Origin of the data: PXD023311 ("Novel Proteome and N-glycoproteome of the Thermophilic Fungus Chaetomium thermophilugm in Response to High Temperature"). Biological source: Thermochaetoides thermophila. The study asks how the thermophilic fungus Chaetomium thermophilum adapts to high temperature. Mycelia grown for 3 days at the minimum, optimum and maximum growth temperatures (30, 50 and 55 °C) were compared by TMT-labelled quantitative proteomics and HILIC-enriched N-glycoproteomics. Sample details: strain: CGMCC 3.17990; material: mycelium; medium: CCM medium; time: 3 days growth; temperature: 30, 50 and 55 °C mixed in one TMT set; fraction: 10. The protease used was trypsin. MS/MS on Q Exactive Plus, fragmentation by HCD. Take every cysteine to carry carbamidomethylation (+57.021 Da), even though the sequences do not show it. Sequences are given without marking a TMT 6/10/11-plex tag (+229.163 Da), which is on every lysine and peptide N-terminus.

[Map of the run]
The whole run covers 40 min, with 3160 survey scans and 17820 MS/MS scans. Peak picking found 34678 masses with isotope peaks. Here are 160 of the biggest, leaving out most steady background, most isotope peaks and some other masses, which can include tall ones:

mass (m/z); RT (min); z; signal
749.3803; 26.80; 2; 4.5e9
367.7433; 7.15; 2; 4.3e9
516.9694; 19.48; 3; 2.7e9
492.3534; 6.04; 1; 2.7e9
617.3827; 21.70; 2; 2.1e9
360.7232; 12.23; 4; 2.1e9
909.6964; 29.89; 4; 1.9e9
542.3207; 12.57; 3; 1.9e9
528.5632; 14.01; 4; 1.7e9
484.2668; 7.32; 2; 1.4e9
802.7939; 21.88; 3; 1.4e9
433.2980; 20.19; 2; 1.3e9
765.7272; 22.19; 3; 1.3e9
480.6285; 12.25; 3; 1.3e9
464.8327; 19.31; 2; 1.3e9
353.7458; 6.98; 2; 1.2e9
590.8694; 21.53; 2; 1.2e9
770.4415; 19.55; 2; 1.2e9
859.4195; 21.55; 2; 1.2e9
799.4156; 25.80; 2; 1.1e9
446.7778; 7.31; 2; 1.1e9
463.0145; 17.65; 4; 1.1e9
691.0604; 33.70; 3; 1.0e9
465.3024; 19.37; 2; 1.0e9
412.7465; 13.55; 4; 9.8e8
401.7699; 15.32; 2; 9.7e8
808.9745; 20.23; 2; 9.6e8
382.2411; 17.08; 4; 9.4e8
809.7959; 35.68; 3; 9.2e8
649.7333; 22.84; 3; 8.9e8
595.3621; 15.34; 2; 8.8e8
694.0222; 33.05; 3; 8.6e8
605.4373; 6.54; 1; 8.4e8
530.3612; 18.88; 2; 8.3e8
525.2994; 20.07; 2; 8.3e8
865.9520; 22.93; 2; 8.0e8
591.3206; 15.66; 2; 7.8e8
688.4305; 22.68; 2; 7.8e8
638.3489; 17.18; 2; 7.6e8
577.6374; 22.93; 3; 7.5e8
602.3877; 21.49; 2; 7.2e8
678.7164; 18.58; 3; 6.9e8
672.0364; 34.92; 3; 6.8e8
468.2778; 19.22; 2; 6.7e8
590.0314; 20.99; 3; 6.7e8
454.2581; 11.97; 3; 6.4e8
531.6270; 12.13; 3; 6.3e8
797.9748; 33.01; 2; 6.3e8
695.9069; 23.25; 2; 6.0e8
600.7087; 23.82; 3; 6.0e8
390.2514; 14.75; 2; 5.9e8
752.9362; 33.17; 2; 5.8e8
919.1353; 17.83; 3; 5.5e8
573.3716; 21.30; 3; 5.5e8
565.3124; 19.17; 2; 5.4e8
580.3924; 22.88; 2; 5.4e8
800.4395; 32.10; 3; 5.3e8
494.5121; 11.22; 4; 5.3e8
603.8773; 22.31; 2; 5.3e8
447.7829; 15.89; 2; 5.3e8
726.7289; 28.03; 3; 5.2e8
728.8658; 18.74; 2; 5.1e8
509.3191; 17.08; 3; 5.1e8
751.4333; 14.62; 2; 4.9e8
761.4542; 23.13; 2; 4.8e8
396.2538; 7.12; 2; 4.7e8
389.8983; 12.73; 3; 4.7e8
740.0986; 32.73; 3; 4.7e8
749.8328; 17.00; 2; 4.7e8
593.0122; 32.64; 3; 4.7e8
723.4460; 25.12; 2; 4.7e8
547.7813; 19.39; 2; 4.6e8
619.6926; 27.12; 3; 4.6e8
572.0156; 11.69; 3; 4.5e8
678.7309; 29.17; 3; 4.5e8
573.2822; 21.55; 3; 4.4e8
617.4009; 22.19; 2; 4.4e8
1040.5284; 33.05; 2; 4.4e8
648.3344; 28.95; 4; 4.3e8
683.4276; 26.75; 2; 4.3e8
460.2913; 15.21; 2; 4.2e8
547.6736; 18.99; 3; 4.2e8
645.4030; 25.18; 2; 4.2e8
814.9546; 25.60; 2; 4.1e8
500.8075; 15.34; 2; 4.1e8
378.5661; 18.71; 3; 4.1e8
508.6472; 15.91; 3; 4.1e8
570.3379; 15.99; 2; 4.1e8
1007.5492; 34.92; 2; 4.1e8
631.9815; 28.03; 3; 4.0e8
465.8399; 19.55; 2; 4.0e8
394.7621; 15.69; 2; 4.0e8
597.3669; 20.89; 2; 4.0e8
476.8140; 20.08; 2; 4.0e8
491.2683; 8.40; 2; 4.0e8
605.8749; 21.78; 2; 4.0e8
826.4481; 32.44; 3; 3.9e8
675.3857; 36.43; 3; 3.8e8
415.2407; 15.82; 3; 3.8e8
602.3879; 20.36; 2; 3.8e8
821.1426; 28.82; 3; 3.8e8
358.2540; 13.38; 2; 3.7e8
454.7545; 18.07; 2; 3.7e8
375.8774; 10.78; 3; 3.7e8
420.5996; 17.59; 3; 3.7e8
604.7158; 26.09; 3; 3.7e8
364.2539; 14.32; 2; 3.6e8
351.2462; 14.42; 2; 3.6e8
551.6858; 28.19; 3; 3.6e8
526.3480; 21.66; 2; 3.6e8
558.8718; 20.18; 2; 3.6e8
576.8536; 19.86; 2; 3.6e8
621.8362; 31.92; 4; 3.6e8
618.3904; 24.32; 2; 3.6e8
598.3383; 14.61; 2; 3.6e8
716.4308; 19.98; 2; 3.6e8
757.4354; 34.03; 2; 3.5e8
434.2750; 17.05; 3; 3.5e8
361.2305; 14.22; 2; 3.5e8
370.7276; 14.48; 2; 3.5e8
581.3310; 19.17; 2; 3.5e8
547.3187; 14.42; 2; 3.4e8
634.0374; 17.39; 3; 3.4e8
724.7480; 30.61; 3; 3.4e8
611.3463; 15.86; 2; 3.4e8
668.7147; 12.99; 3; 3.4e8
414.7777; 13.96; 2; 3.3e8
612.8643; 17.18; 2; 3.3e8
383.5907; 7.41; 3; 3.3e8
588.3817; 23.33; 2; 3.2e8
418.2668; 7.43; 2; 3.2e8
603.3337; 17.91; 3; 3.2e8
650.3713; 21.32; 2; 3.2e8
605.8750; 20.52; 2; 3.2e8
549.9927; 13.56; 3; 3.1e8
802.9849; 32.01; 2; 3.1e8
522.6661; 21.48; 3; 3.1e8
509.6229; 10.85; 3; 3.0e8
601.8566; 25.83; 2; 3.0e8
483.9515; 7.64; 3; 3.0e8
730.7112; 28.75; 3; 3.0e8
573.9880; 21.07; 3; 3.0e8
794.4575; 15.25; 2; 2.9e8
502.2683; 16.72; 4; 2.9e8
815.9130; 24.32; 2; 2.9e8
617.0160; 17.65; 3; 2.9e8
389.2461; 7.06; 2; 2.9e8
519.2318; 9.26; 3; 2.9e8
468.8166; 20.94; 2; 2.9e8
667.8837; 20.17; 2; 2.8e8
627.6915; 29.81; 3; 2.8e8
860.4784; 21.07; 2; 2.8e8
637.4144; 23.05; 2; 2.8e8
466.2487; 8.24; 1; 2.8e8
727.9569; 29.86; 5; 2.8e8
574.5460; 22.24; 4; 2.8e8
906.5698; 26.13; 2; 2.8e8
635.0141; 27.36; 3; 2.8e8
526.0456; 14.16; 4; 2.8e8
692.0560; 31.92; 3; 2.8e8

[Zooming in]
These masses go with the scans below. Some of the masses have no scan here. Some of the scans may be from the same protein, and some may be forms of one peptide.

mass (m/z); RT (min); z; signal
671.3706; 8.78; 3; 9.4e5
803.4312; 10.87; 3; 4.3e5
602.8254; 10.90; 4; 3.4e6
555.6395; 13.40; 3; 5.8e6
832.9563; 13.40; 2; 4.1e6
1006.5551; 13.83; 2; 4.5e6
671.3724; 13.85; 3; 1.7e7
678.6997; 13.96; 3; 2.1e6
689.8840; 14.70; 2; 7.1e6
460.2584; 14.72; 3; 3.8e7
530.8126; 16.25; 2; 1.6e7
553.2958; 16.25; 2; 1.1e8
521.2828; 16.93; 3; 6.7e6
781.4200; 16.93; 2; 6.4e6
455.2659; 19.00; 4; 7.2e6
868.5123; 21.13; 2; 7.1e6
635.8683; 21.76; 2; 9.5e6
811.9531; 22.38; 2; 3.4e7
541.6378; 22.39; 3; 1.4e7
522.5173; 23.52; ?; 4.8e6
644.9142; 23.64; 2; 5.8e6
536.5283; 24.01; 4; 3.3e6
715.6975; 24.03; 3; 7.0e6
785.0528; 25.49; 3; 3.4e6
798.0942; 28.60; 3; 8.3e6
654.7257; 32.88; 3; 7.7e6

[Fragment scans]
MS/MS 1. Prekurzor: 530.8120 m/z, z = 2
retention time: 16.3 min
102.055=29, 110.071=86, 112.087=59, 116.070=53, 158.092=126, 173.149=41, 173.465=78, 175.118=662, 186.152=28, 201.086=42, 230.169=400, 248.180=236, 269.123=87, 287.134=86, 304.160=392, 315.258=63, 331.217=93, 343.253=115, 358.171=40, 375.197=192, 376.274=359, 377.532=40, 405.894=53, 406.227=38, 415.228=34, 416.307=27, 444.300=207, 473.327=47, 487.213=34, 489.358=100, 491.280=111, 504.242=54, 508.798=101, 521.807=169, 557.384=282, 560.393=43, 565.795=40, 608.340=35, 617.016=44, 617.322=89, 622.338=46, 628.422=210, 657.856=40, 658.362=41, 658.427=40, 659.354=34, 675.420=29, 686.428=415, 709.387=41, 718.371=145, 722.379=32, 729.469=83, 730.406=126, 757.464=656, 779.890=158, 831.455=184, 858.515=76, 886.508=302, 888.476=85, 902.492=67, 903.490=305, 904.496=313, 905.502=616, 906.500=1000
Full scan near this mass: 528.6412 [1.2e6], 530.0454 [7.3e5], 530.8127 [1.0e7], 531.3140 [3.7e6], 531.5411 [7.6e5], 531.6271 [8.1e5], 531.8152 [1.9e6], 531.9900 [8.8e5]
Best match: TLLEAER
Match probability: 0.75
Could also be: LTIAEER (0.20)
Fragment ions, assuming the first: y1 = 175.118, b5 = 757.464, b4 = 686.428, tag ion = 230.169, y2 = 304.160, b6 = 886.508, b3 = 557.384, b2 = 444.300, y3 = 375.197, p-H2O++ = 521.807, y6 = 730.406, y1-NH3 = 158.092, b1 = 331.217, y5 = 617.322, y2-NH3 = 287.134, a5 = 729.469, a6 = 858.515, imm(R-NH3) = 112.087, y4 = 504.242, EA internal = 201.086, a4 = 658.427, y3-NH3 = 358.171, y4-NH3 = 487.213, imm(E) = 102.055, a2 = 416.307

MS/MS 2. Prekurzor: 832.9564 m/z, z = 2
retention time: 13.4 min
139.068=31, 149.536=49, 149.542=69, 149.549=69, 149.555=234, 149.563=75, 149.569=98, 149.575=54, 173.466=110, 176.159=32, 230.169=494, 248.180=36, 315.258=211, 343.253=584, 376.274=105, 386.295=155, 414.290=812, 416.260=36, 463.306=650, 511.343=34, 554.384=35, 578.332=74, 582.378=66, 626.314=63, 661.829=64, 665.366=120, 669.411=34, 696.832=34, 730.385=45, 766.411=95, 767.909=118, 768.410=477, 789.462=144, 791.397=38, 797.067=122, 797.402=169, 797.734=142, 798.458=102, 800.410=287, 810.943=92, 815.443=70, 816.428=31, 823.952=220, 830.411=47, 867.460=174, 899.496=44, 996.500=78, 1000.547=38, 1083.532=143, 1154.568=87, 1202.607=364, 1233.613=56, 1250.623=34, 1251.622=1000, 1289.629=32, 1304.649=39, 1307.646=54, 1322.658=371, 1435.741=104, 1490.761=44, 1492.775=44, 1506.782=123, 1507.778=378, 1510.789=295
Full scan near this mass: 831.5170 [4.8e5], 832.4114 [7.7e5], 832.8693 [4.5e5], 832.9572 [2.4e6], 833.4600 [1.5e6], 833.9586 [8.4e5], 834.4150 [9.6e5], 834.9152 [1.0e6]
Best match: LAPASETTSDSK
Match probability: 0.99
Fragment ions: y10 = 1251.622, b2 = 414.290, y2 = 463.306, b1 = 343.253, tag ion = 230.169, y11 = 1322.658, b10 = 1202.607, p-H2O++ = 823.952, a1 = 315.258, y6 = 867.460, a2 = 386.295, y8 = 1083.532, y4 = 665.366, y1 = 376.274, b6 = 798.458, y5 = 766.411, y9 = 1154.568, y7 = 996.500, y3 = 578.332, b4 = 582.378, y11++ = 661.829, y10++ = 626.314, y10-H2O = 1233.613, b7 = 899.496, y11-H2O = 1304.649, b8 = 1000.547, a4 = 554.384, b3 = 511.343, b5 = 669.411, b11 = 1289.629

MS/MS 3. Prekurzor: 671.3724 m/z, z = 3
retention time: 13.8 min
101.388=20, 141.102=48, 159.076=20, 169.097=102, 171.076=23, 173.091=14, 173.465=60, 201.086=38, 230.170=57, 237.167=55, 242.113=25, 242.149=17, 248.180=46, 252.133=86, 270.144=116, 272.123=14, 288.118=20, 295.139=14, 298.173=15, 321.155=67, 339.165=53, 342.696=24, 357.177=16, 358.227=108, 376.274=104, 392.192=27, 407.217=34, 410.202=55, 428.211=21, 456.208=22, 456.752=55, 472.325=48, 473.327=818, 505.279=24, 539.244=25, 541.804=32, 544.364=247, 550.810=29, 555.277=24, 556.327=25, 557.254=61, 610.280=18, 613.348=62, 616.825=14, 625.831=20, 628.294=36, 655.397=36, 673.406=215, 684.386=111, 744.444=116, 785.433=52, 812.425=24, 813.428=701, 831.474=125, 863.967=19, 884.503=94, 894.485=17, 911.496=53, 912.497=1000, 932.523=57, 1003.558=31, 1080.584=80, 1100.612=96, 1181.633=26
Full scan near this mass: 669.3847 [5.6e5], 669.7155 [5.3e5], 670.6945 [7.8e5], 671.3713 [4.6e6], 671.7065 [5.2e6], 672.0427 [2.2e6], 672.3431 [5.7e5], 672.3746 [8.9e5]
Best match: QPTGAEVPATSAEAPK
Match probability: 0.99
Fragment ions: b7 = 912.497, y2 = 473.327, b6 = 813.428, y3 = 544.364, y4 = 673.406, y6 = 831.474, y5 = 744.444, PAT internal = 270.144, b5 = 684.386, b1 = 358.227, y1 = 376.274, PA internal = 169.097, y9 = 1100.612, a7 = 884.503, PAT-H2O internal = 252.133, b9 = 1080.584, b4 = 613.348, PATSAE internal = 557.254, tag ion = 230.170, y7 = 932.523, y2++ = 237.167, a6 = 785.433, PA-CO internal = 141.102, AE internal = 201.086, y4-H2O = 655.397, y9-H2O++ = 541.804, y8 = 1003.558, y9++ = 550.810, b10 = 1181.633, b3 = 556.327, PTGAEV internal = 555.277, PTGAE internal = 456.208, PATSA internal = 428.211, SAE internal = 288.118, TG internal = 159.076, b7-H2O = 894.485, GAEV internal = 357.177, AT internal = 173.091, AEA internal = 272.123

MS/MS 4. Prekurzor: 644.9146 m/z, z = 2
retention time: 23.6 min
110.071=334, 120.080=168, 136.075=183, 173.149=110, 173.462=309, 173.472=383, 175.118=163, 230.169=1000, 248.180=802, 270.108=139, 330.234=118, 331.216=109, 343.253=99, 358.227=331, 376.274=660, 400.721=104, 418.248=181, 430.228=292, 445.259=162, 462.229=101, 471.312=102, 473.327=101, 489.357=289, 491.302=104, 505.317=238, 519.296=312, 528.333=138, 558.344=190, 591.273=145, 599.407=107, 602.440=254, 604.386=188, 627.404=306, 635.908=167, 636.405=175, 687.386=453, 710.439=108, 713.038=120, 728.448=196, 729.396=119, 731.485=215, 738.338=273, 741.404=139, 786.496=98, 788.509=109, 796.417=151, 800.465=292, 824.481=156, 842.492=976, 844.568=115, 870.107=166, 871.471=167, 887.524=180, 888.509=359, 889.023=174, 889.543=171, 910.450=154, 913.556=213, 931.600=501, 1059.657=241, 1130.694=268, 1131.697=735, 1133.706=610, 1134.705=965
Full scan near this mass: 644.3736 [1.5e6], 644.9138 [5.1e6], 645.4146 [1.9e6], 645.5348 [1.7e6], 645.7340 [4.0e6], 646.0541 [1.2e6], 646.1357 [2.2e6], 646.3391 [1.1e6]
Best match: QSLELLK
Match probability: 0.99
Fragment ions: tag ion = 230.169, y1 = 376.274, y6 = 931.600, b4 = 687.386, b1 = 358.227, b5 = 800.465, y2 = 489.357, y3 = 602.440, y4 = 731.485, b6 = 913.556, b3 = 558.344, p-NH3++ = 636.405, p-H2O++ = 635.908, b2 = 445.259, a1 = 330.234, y5 = 844.568

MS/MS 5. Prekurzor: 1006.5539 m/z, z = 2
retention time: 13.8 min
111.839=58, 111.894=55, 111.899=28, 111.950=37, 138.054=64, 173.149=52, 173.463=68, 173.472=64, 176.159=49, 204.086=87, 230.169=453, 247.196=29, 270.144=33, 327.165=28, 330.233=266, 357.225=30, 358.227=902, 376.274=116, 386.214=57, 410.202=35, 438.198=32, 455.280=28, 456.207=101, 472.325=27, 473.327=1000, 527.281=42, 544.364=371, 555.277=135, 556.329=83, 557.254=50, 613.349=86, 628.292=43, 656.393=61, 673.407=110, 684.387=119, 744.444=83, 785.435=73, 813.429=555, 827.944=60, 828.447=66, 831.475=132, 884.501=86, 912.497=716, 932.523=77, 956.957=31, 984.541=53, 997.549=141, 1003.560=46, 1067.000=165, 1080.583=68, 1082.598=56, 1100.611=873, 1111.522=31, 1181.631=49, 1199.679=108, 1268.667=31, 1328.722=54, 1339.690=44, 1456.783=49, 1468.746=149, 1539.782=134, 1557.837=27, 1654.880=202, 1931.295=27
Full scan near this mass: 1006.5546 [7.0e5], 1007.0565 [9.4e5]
The same neutral mass as scan 3, in a different charge state and at about the same time. Shared peaks include scan 3's y2, y3, y4, y5, y6, y7, y8 and y9.
Best match: QPTGAEVPATSAEAPK
Match probability: 0.99
Fragment ions: y2 = 473.327, b1 = 358.227, y9 = 1100.611, b7 = 912.497, b6 = 813.429, tag ion = 230.169, y3 = 544.364, a1 = 330.233, y15 = 1654.880, b13 = 1468.746, p-H2O++ = 997.549, PTGAEV internal = 555.277, b14 = 1539.782, y6 = 831.475, b5 = 684.387, y1 = 376.274, y4 = 673.407, y10 = 1199.679, PTGAE internal = 456.207, b4 = 613.349, a7 = 884.501, b3 = 556.329, y5 = 744.444, y7 = 932.523, a6 = 785.435, b9 = 1080.583, y15++ isotope = 828.447, a5 = 656.393, y15++ = 827.944, y9-H2O = 1082.598, y11 = 1328.722, PATSAE internal = 557.254, b10 = 1181.631, y13 = 1456.783, y8 = 1003.560, b12 = 1339.690, PAT internal = 270.144, b11 = 1268.667, b2 = 455.280, PTGA internal = 327.165, y14 = 1557.837

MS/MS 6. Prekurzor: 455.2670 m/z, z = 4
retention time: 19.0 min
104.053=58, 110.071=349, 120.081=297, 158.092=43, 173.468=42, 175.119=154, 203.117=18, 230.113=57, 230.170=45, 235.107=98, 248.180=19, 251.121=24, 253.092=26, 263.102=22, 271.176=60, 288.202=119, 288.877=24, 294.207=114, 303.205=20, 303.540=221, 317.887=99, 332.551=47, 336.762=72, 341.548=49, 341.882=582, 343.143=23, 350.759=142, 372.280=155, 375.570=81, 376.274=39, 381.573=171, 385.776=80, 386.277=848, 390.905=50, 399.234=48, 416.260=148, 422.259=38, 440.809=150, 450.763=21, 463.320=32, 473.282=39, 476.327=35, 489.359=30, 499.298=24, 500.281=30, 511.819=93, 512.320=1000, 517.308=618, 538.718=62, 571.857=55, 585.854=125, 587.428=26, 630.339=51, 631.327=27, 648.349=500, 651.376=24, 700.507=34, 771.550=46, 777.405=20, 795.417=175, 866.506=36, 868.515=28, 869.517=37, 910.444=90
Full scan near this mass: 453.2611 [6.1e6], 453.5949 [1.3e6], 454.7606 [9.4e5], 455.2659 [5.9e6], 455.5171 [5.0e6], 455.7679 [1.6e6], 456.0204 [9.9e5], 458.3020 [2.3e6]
Best match: KLAHDFMTQIR
Match probability: 0.99
Fragment ions: b5++ = 512.320, b3++ = 386.277, y4 = 517.308, b5+++ = 341.882, y5 = 648.349, imm(H) = 110.071, imm(F) = 120.081, b4+++ = 303.540, y6 = 795.417, y1 = 175.119, y3 = 416.260, b2++ = 350.759, b6++ = 585.854, y2 = 288.202, DF-CO internal = 235.107, y7 = 910.444, y2-NH3 = 271.176, imm(M) = 104.053, TQ internal = 230.113, y5-H2O = 630.339, b6+++ = 390.905, y3-NH3 = 399.234, b3 = 771.550, tag ion = 230.170, y1-NH3 = 158.092, b2 = 700.507, y4-NH3 = 500.281, y5-NH3 = 631.327, HD internal = 253.092, b1 = 587.428, y4-H2O = 499.298, b7++ = 651.376, DF internal = 263.102, p-H2O++++ = 450.763, y6-H2O = 777.405

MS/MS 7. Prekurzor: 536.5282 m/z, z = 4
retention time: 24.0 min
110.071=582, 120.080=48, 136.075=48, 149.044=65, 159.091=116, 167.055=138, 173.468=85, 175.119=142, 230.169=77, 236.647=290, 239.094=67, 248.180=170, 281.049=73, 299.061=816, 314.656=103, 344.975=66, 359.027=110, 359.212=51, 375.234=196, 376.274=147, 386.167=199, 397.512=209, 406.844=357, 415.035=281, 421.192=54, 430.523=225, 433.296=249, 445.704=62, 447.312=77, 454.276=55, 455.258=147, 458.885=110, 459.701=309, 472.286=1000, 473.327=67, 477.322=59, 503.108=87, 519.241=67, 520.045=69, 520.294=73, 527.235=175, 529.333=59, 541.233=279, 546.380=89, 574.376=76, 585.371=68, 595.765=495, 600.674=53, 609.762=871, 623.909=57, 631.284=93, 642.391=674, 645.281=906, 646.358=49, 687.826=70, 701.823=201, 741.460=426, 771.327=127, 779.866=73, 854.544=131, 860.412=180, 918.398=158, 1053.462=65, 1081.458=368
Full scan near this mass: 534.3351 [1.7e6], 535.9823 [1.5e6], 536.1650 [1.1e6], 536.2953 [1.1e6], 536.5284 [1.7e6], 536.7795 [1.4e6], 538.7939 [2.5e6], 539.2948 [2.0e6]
Best match: ECHDFYHALVGLPTVR
Match probability: 0.99
Fragment ions: y4 = 472.286, b8++ = 645.281, b7++ = 609.762, y6 = 642.391, imm(H) = 110.071, y7 = 741.460, b6 = 1081.458, b7+++ = 406.844, b5++ = 459.701, y4++ = 236.647, b6++ = 541.233, b8+++ = 430.523, b9++ = 701.823, b4++ = 386.167, y3 = 375.234, b5 = 918.398, y4-NH3 = 455.258, y1 = 175.119, y8 = 854.544, b4 = 771.327, tag ion = 230.169, b11++ = 779.866, y5 = 585.371, b2 = 519.241, a6 = 1053.462, y4-H2O = 454.276, b1 = 359.212, imm(F) = 120.080, imm(Y) = 136.075

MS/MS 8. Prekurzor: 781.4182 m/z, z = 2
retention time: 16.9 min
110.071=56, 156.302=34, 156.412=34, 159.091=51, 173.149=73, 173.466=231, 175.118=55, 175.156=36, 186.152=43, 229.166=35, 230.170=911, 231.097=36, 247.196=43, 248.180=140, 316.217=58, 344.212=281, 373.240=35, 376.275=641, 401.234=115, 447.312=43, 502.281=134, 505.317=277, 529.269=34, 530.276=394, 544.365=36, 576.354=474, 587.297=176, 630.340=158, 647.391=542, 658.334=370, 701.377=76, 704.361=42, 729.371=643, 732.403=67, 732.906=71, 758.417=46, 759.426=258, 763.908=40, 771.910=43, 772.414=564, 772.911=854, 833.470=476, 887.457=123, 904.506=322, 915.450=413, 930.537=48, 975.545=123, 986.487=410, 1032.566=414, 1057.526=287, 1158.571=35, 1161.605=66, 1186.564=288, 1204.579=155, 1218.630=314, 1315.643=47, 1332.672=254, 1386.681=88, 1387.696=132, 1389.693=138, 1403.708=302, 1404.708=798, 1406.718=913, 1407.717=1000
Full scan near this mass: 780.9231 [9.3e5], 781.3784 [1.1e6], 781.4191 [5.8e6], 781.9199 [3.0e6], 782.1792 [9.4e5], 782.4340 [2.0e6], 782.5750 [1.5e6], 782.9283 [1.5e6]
Best match: NGEGAAWAAEK
Match probability: 0.99
Fragment ions: tag ion = 230.170, p-NH3++ = 772.911, b6 = 729.371, y1 = 376.275, p-H2O++ = 772.414, y4 = 647.391, y5 = 833.470, y3 = 576.354, y8 = 1032.566, b7 = 915.450, b8 = 986.487, b3 = 530.276, b5 = 658.334, y6 = 904.506, y10 = 1218.630, b10 = 1186.564, b9 = 1057.526, b1 = 344.212, y2 = 505.317, b4 = 587.297, a5 = 630.340, a3 = 502.281, a7 = 887.457, y7 = 975.545, b2 = 401.234, a6 = 701.377, y9 = 1161.605, a1 = 316.217, imm(W) = 159.091, a10 = 1158.571, a2 = 373.240

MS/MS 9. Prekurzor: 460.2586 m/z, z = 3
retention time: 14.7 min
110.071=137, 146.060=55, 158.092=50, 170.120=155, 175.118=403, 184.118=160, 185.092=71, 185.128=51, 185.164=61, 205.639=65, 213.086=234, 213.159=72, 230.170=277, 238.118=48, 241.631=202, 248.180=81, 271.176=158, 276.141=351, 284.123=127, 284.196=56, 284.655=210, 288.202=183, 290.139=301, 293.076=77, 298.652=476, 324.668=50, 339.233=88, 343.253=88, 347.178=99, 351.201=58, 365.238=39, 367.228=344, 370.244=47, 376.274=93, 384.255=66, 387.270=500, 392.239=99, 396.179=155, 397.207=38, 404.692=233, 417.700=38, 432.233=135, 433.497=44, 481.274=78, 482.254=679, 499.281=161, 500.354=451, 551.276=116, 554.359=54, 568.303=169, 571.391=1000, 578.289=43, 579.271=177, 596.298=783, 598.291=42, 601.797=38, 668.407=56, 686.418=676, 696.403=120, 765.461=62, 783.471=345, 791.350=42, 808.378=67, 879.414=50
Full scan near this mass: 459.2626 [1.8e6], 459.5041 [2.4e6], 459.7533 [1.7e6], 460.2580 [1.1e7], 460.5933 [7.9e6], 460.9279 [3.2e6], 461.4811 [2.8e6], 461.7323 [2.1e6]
Best match: HDNPDALVLR
Match probability: 0.99
Fragment ions: y5 = 571.391, b3 = 596.298, b2 = 482.254, y6 = 686.418, y3 = 387.270, b3++ = 298.652, y4 = 500.354, y1 = 175.118, y7 = 783.471, b1 = 367.228, b3-NH3++ = 290.139, tag ion = 230.170, PD internal = 213.086, b5++ = 404.692, b2++ = 241.631, y2 = 288.202, b3-NH3 = 579.271, a3 = 568.303, b1++ = 184.118, y2-NH3 = 271.176, b5-NH3++ = 396.179, imm(H) = 110.071, PDA internal = 284.123, b4++ = 347.178, y7++ = 392.239, a1 = 339.233, LV internal = 213.159, PD-CO internal = 185.092, b5 = 808.378, y7-H2O = 765.461, LV-CO internal = 185.164, ALV internal = 284.196, y6-H2O = 668.407, y5-NH3 = 554.359, AL internal = 185.128, y1-NH3 = 158.092, b6 = 879.414, y3-NH3 = 370.244, b3-H2O = 578.289, b5-NH3 = 791.350, PDAL internal = 397.207

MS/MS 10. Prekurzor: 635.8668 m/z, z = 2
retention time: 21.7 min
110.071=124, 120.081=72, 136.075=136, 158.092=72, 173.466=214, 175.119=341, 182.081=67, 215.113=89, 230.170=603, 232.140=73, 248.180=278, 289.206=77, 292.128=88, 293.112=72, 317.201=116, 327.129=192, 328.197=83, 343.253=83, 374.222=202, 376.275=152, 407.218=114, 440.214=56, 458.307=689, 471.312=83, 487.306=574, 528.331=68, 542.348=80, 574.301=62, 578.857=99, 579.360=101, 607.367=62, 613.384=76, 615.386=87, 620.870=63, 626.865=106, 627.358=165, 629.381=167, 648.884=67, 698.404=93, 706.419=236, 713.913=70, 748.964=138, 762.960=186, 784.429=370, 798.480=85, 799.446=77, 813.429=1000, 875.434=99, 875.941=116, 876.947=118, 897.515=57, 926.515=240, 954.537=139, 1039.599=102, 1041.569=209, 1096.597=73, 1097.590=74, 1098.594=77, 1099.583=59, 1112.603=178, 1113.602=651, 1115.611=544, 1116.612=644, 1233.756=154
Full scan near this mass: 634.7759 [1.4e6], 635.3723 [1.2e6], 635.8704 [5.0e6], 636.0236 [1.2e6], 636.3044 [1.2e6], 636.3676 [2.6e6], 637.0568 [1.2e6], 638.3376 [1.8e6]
Best match: SGLPNDILGR
Match probability: 0.99
Fragment ions: b6 = 813.429, y4 = 458.307, tag ion = 230.170, b3 = 487.306, y7 = 784.429, y1 = 175.119, b7 = 926.515, b2 = 374.222, PND internal = 327.129, p-NH3++ = 627.358, y9 = 954.537, b1 = 317.201, p-H2O++ = 626.865, b8 = 1039.599, b5 = 698.404, y2-NH3 = 215.113, y3-NH3 = 328.197, a1 = 289.206, y2 = 232.140, y1-NH3 = 158.092, y8 = 897.515, LPND internal = 440.214

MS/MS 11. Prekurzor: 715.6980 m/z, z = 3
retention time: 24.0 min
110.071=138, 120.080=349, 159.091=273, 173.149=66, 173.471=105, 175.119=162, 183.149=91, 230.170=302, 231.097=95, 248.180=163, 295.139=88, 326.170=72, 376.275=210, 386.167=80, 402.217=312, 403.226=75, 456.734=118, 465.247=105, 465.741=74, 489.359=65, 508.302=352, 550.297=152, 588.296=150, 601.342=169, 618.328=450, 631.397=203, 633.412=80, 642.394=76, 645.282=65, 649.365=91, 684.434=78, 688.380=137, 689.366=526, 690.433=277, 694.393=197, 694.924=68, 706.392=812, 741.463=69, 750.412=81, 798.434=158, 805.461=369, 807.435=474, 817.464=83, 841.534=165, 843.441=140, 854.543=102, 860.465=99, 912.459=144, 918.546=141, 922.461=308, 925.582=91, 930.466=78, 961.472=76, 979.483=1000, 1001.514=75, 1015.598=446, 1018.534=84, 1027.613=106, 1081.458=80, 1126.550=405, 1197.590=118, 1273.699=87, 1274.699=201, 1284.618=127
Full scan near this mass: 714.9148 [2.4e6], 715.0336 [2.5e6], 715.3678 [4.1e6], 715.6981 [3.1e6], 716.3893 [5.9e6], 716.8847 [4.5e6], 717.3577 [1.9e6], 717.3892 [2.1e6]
Best match: ECHDFYHALVGLPTVR as its M+2 isotope
Match probability: 0.65
Fragment ions: imm(F) = 120.080, tag ion = 230.170, y1 = 175.119, imm(H) = 110.071, y8 = 854.543, y9 = 925.582, b4++ = 386.167, b6 = 1081.458, y6 = 642.394, y7 = 741.463, b8++ = 645.282

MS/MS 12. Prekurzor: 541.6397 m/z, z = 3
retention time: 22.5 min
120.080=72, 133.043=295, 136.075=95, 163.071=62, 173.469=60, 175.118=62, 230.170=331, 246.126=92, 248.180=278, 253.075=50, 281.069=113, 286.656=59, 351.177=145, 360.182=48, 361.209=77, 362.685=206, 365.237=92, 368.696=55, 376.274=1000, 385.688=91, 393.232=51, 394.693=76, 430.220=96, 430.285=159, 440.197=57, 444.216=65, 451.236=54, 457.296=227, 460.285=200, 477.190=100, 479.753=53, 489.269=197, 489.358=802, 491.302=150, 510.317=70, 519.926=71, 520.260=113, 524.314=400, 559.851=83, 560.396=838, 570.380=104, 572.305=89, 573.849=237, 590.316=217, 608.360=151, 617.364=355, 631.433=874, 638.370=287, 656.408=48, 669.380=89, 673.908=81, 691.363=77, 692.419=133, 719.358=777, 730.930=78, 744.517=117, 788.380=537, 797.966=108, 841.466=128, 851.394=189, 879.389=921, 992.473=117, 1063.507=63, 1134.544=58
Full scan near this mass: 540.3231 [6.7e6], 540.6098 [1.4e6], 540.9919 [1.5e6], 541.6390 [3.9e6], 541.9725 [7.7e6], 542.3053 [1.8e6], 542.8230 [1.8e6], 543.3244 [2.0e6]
Best match: MQTECIAALK
Match probability: 0.99
Fragment ions: y1 = 376.274, b5 = 879.389, y4 = 631.433, y3 = 560.396, y2 = 489.358, b4 = 719.358, tag ion = 230.170, imm(C(cam)) = 133.043, b3 = 590.316, b2 = 489.269, a5 = 851.394, y5 = 744.517, b6 = 992.473, b3-H2O = 572.305, b1 = 361.209, a4 = 691.363, b7 = 1063.507, b8 = 1134.544

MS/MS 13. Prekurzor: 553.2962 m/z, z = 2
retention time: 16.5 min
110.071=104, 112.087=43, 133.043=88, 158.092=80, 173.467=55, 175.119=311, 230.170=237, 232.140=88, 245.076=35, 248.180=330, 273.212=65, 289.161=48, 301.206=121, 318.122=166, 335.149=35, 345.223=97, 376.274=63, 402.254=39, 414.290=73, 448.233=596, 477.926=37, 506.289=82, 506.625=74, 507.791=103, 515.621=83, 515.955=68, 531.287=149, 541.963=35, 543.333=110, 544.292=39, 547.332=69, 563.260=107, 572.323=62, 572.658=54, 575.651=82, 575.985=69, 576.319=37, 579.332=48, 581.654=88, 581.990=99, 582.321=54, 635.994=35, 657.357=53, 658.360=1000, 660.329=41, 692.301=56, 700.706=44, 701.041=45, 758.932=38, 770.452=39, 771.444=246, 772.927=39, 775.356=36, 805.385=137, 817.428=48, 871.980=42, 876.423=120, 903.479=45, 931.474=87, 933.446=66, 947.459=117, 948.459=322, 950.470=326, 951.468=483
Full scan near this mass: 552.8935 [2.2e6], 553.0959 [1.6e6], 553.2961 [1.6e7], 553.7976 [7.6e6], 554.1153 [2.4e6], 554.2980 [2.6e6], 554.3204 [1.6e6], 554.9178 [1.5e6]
Best match: ALEDICR
Match probability: 0.99
Fragment ions: b4 = 658.360, y3 = 448.233, y1 = 175.119, b5 = 771.444, tag ion = 230.170, y2-NH3 = 318.122, y6 = 805.385, b1 = 301.206, b3 = 543.333, y4 = 563.260, imm(C(cam)) = 133.043, b6 = 931.474, y1-NH3 = 158.092, b2 = 414.290, a1 = 273.212, y5 = 692.301, a6 = 903.479, imm(R-NH3) = 112.087, p-H2O++ = 544.292, ED internal = 245.076, y2 = 335.149

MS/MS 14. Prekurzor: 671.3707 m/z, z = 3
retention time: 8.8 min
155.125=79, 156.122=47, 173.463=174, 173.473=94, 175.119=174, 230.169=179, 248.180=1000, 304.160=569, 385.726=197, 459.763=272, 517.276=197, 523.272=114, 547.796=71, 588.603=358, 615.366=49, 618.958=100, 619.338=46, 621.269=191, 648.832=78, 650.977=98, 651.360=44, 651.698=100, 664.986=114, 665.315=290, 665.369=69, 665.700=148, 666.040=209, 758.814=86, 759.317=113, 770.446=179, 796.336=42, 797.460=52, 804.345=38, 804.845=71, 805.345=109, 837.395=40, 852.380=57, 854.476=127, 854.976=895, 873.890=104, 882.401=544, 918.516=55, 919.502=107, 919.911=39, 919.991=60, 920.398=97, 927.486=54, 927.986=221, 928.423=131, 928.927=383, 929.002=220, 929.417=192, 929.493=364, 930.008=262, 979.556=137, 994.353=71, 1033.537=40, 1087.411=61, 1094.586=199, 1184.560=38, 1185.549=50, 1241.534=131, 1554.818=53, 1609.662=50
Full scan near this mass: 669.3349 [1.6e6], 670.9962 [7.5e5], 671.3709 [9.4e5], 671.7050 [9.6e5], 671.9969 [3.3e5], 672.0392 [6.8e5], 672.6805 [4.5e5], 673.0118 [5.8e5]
Best match: KYNDDAAKDER
Match probability: 0.99
Fragment ions: b9++ = 854.976, y2 = 304.160, y6++ = 459.763, p-NH3+++ isotope = 666.040, b5 = 1094.586, y7++ = 517.276, tag ion = 230.169, y1 = 175.119, p-NH3+++ = 665.700, b4 = 979.556, b10++ = 919.502, b5++ = 547.796, p-H2O+++ = 665.369, y6 = 918.516, b8++ = 797.460, DAAK internal = 615.366, y7 = 1033.537

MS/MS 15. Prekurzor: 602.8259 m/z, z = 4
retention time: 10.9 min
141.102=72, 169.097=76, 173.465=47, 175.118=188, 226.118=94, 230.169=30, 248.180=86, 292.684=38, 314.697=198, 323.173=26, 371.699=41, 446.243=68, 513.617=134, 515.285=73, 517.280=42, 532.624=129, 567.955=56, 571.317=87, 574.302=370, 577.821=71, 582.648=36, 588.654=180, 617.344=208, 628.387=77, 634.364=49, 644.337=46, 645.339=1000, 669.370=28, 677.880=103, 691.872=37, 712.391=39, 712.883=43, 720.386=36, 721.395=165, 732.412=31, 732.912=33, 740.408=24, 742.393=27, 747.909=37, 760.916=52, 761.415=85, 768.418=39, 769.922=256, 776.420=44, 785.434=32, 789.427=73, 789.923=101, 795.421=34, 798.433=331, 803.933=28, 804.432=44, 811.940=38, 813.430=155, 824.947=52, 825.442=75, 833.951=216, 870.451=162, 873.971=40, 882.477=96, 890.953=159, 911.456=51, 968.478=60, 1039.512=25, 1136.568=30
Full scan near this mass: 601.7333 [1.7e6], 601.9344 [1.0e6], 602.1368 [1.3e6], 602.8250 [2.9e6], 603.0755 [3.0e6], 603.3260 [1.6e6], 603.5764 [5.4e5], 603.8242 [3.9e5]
Best match: TDAGAPAGPSSLSARPDTPVRR
Match probability: 0.99
Fragment ions: b5 = 645.339, b4 = 574.302, y15++ = 798.433, y14++ = 769.922, y16++ = 833.951, a5 = 617.344, y5++ = 314.697, y1 = 175.118, y17+++ = 588.654, y13++ = 721.395, b8 = 870.451, b17++ = 890.953, b7 = 813.430, y14+++ = 513.617, y15+++ = 532.624, y12++ = 677.880, y15-NH3++ = 789.923, y17++ = 882.477, GAP internal = 226.118, y14-NH3++ = 761.415, y5 = 628.387, AP internal = 169.097, y16-NH3++ = 825.442, y15-H2O++ = 789.427, AP-CO internal = 141.102, y10++ = 577.821, b2 = 446.243, y14-H2O++ = 760.916, y16-H2O++ = 824.947, y11++ = 634.364, y13-NH3++ = 712.883, b3 = 517.280, y17-NH3++ = 873.971, y13-H2O++ = 712.391, b7-H2O = 795.421, a7 = 785.434, tag ion = 230.169, y12-NH3++ = 669.370, b6 = 742.393, PAGP internal = 323.173

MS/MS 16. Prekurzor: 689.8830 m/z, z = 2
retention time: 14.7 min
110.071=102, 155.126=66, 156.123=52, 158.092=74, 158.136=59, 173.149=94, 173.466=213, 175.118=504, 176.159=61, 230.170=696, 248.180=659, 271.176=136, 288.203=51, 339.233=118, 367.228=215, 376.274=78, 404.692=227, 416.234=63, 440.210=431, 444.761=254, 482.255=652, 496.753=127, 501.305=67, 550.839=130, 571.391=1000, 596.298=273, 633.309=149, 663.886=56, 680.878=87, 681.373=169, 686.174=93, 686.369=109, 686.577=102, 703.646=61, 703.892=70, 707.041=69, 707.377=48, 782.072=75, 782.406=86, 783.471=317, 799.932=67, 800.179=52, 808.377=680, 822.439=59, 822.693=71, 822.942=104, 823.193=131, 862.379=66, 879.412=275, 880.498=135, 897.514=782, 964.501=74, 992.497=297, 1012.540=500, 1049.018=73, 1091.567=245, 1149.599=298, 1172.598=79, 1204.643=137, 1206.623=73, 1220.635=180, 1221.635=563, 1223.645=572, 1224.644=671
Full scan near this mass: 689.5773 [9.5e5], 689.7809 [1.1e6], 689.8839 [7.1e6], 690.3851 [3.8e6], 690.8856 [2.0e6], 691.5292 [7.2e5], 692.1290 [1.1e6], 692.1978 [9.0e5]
The same neutral mass as scan 9, at another charge and at about the same time. Recurring here: that scan's b3, b5, b5++, b6, y1, y2, y5 and y7.
Best match: HDNPDALVLR
Match probability: 0.99
Fragment ions: y5 = 571.391, y8 = 897.514, tag ion = 230.170, b5 = 808.377, b2 = 482.255, y1 = 175.118, y9 = 1012.540, b6++ = 440.210, y7 = 783.471, b7 = 992.497, b6 = 879.412, b3 = 596.298, b8 = 1091.567, b5++ = 404.692, b1 = 367.228, p-NH3++ = 681.373, b9 = 1204.643, y2-NH3 = 271.176, b7++ = 496.753, a1 = 339.233, imm(H) = 110.071, p-H2O++ = 680.878, y1-NH3 = 158.092, a7 = 964.501, b6-NH3 = 862.379, y2 = 288.203

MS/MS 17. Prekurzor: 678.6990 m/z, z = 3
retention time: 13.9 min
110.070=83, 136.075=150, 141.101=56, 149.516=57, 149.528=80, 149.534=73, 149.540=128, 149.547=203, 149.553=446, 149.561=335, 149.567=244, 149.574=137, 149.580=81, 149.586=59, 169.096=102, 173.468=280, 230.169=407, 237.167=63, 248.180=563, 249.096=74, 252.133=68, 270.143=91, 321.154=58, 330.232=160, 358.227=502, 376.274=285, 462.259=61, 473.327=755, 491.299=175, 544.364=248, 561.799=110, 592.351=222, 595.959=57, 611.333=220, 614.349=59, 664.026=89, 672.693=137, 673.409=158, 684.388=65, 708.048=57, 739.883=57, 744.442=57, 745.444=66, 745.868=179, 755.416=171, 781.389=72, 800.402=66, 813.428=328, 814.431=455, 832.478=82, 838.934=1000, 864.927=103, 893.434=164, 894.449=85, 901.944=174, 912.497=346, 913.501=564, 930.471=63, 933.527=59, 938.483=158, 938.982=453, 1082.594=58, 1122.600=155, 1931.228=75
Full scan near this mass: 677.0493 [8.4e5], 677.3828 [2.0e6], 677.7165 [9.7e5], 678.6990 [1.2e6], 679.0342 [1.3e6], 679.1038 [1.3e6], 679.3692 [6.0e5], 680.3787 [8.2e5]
Best match: no reliable match

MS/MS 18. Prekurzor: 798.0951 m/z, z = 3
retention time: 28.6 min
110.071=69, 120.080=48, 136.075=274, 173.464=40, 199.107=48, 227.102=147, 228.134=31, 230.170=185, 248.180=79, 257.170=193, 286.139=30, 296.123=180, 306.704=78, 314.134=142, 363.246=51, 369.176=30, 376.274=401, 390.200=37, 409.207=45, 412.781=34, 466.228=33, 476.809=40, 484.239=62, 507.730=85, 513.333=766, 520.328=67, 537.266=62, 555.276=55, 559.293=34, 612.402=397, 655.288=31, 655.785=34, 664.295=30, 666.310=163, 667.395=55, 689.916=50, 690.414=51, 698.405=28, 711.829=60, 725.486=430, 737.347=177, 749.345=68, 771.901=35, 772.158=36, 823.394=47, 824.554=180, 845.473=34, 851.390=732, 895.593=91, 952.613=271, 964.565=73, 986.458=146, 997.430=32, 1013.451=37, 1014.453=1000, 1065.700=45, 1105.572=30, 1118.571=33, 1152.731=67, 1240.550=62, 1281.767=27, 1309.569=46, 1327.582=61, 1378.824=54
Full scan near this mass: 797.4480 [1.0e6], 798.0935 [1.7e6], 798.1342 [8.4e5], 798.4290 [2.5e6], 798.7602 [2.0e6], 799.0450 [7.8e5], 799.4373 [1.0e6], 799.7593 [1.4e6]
Best match: CFEANYPESLGAVLVHK
Match probability: 0.99
Fragment ions: b6 = 1014.453, y2 = 513.333, b5 = 851.390, y4 = 725.486, y1 = 376.274, y3 = 612.402, imm(Y) = 136.075, y7 = 952.613, y2++ = 257.170, tag ion = 230.170, y5 = 824.554, PES-H2O internal = 296.123, b4 = 737.347, b3 = 666.310, PE internal = 227.102, a6 = 986.458, PES internal = 314.134, y6 = 895.593, y3++ = 306.704, imm(H) = 110.071, y9 = 1152.731, b2 = 537.266, PESLG internal = 484.239, b8 = 1240.550, b9 = 1327.582, PESLGA internal = 555.276, y11 = 1378.824, y4++ = 363.246, y11++ isotope = 690.414, y11++ = 689.916, PE-CO internal = 199.107, imm(F) = 120.080, a5 = 823.394, b9-H2O = 1309.569, y8 = 1065.700, y7++ = 476.809, b1 = 390.200, y5++ = 412.781, b6-NH3 = 997.430, GAV internal = 228.134, y10 = 1281.767

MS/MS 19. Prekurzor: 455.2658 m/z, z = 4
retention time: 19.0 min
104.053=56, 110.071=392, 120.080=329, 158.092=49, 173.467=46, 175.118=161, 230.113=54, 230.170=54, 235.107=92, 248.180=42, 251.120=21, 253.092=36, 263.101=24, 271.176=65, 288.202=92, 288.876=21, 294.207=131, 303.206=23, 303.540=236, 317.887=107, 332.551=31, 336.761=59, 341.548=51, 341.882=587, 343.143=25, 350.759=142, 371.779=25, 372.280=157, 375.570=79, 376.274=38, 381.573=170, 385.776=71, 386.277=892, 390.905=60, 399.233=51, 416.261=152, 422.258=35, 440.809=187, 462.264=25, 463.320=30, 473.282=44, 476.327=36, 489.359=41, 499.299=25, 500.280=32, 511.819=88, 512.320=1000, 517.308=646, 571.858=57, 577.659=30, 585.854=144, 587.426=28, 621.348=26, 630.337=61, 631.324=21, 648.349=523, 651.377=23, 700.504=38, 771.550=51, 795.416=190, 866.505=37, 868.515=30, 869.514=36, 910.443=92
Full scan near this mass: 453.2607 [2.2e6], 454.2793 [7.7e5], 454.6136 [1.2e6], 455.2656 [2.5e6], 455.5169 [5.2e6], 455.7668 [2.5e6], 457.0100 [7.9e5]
The same precursor as scan 6 and at about the same time. Shared peaks include that scan's b7++, y1, y2, y3, y4, y5, y6 and y7.
Best match: KLAHDFMTQIR
Match probability: 0.99
Fragment ions: b5++ = 512.320, b3++ = 386.277, y4 = 517.308, b5+++ = 341.882, y5 = 648.349, imm(H) = 110.071, imm(F) = 120.080, b4+++ = 303.540, y6 = 795.416, y1 = 175.118, y3 = 416.261, b6++ = 585.854, b2++ = 350.759, y7 = 910.443, y2 = 288.202, DF-CO internal = 235.107, y2-NH3 = 271.176, y5-H2O = 630.337, b6+++ = 390.905, imm(M) = 104.053, tag ion = 230.170, TQ internal = 230.113, y3-NH3 = 399.233, b3 = 771.550, y1-NH3 = 158.092, b2 = 700.504, HD internal = 253.092, y4-NH3 = 500.280, b1 = 587.426, y4-H2O = 499.299, DF internal = 263.101, b7++ = 651.377, y5-NH3 = 631.324

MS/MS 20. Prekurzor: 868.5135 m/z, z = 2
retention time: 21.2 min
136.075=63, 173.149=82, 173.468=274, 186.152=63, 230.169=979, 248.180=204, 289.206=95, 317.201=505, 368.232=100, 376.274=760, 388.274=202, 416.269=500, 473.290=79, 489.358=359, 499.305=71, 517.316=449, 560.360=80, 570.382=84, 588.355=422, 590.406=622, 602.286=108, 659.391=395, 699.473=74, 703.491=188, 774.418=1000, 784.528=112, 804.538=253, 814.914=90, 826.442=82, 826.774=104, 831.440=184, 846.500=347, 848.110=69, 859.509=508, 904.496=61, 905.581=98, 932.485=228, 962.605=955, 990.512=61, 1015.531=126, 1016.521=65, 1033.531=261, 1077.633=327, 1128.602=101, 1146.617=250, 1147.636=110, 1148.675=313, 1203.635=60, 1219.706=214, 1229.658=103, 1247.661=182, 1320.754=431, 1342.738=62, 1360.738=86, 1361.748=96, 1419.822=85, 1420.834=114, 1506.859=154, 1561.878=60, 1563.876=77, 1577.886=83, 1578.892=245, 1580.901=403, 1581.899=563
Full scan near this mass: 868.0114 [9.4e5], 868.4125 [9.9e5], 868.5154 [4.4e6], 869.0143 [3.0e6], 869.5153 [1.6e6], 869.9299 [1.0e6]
Best match: SVTAADGTTITLK
Match probability: 0.99
Fragment ions: b6 = 774.418, tag ion = 230.169, y7 = 962.605, y1 = 376.274, y3 = 590.406, p-H2O++ = 859.509, b1 = 317.201, b2 = 416.269, b3 = 517.316, y11 = 1320.754, b4 = 588.355, b5 = 659.391, y2 = 489.358, y8 = 1077.633, y9 = 1148.675, b9 = 1033.531, y5 = 804.538, b10 = 1146.617, b8 = 932.485, y10 = 1219.706, a2 = 388.274, y4 = 703.491, b7 = 831.440, b11 = 1247.661, b9-H2O = 1015.531, y12 isotope = 1420.834, b11-H2O = 1229.658, b10-H2O = 1128.602, y6 = 905.581, b12 isotope = 1361.748, a1 = 289.206, b12 = 1360.738, y12 = 1419.822, a4 = 560.360, y7-NH3++ = 473.290, b3-H2O = 499.305, b12-H2O = 1342.738, a8 = 904.496

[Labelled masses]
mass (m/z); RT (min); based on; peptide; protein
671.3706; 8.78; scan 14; KYNDDAAKDER; FHA domain-containing protein (G0S2J9)
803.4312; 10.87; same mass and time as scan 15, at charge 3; TDAGAPAGPSSLSARPDTPVRR; Putative calcium ion binding protein (G0S1Y0)
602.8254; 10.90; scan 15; TDAGAPAGPSSLSARPDTPVRR; Putative calcium ion binding protein (G0S1Y0)
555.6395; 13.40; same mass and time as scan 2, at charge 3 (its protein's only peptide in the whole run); LAPASETTSDSK; Mediator of RNA polymerase II transcription subunit 7 (G0SEM4) (rests on one peptide)
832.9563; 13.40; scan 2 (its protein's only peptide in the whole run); LAPASETTSDSK; Mediator of RNA polymerase II transcription subunit 7 (G0SEM4) (rests on one peptide)
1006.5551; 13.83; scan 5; QPTGAEVPATSAEAPK; Putative calcium ion binding protein (G0S1Y0)
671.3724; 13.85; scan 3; QPTGAEVPATSAEAPK; Putative calcium ion binding protein (G0S1Y0)
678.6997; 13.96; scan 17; not assigned; -
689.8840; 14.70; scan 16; HDNPDALVLR; Putative phosphatidylinositol transporter protein (G0S2K5)
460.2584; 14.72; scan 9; HDNPDALVLR; Putative phosphatidylinositol transporter protein (G0S2K5)
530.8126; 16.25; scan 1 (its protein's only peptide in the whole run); TLLEAER (uncertain); Thiaminase-2/PQQC domain-containing protein (G0S707), if the peptide is right (rests on one peptide)
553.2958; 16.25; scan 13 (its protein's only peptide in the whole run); ALEDICR; Endodeoxyribonuclease-like protein (G0S8I7) (rests on one peptide)
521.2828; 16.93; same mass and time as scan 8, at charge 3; NGEGAAWAAEK; Putative phosphatidylinositol transporter protein (G0S2K5)
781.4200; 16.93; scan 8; NGEGAAWAAEK; Putative phosphatidylinositol transporter protein (G0S2K5)
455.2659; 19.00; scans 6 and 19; KLAHDFMTQIR; Putative phosphatidylinositol transporter protein (G0S2K5)
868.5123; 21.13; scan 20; SVTAADGTTITLK; FHA domain-containing protein (G0S2J9)
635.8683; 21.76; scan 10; SGLPNDILGR; Putative calcium ion binding protein (G0S1Y0)
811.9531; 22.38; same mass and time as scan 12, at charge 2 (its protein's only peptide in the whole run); MQTECIAALK; Xaa-Pro aminopeptidase (G0S3I4) (rests on one peptide)
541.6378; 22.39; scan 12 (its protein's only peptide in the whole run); MQTECIAALK; Xaa-Pro aminopeptidase (G0S3I4) (rests on one peptide)
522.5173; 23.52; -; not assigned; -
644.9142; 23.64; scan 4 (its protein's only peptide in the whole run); QSLELLK; PCI domain-containing protein (G0S7L5) (rests on one peptide)
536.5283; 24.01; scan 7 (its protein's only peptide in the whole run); ECHDFYHALVGLPTVR; COQ4 (rests on one peptide)
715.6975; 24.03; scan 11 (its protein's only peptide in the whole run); ECHDFYHALVGLPTVR as its M+2 isotope (uncertain); COQ4, if the peptide is right (rests on one peptide)
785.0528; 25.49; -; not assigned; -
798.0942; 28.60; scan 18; CFEANYPESLGAVLVHK; Putative phosphatidylinositol transporter protein (G0S2K5)
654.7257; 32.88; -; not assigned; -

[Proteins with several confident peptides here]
- Scans 3, 5, 10 and 15: 3 peptides of Putative calcium ion binding protein (CTHT_0015240, G0S1Y0, Chaetomium thermophilum). These scans cover residues 172-181, 788-803 and 1182-1203 of its 1274 residues.
- Scans 6, 8, 9, 16, 18 and 19: 4 peptides of Putative phosphatidylinositol transporter protein (CTHT_0017550, G0S2K5, Chaetomium thermophilum). These scans cover residues 133-142, 178-188, 197-207 and 288-304 of its 494 residues.
- Scans 14 and 20: 2 peptides of FHA domain-containing protein (CTHT_0017490, G0S2J9, Chaetomium thermophilum). These scans cover residues 17-27 and 180-192 of its 324 residues.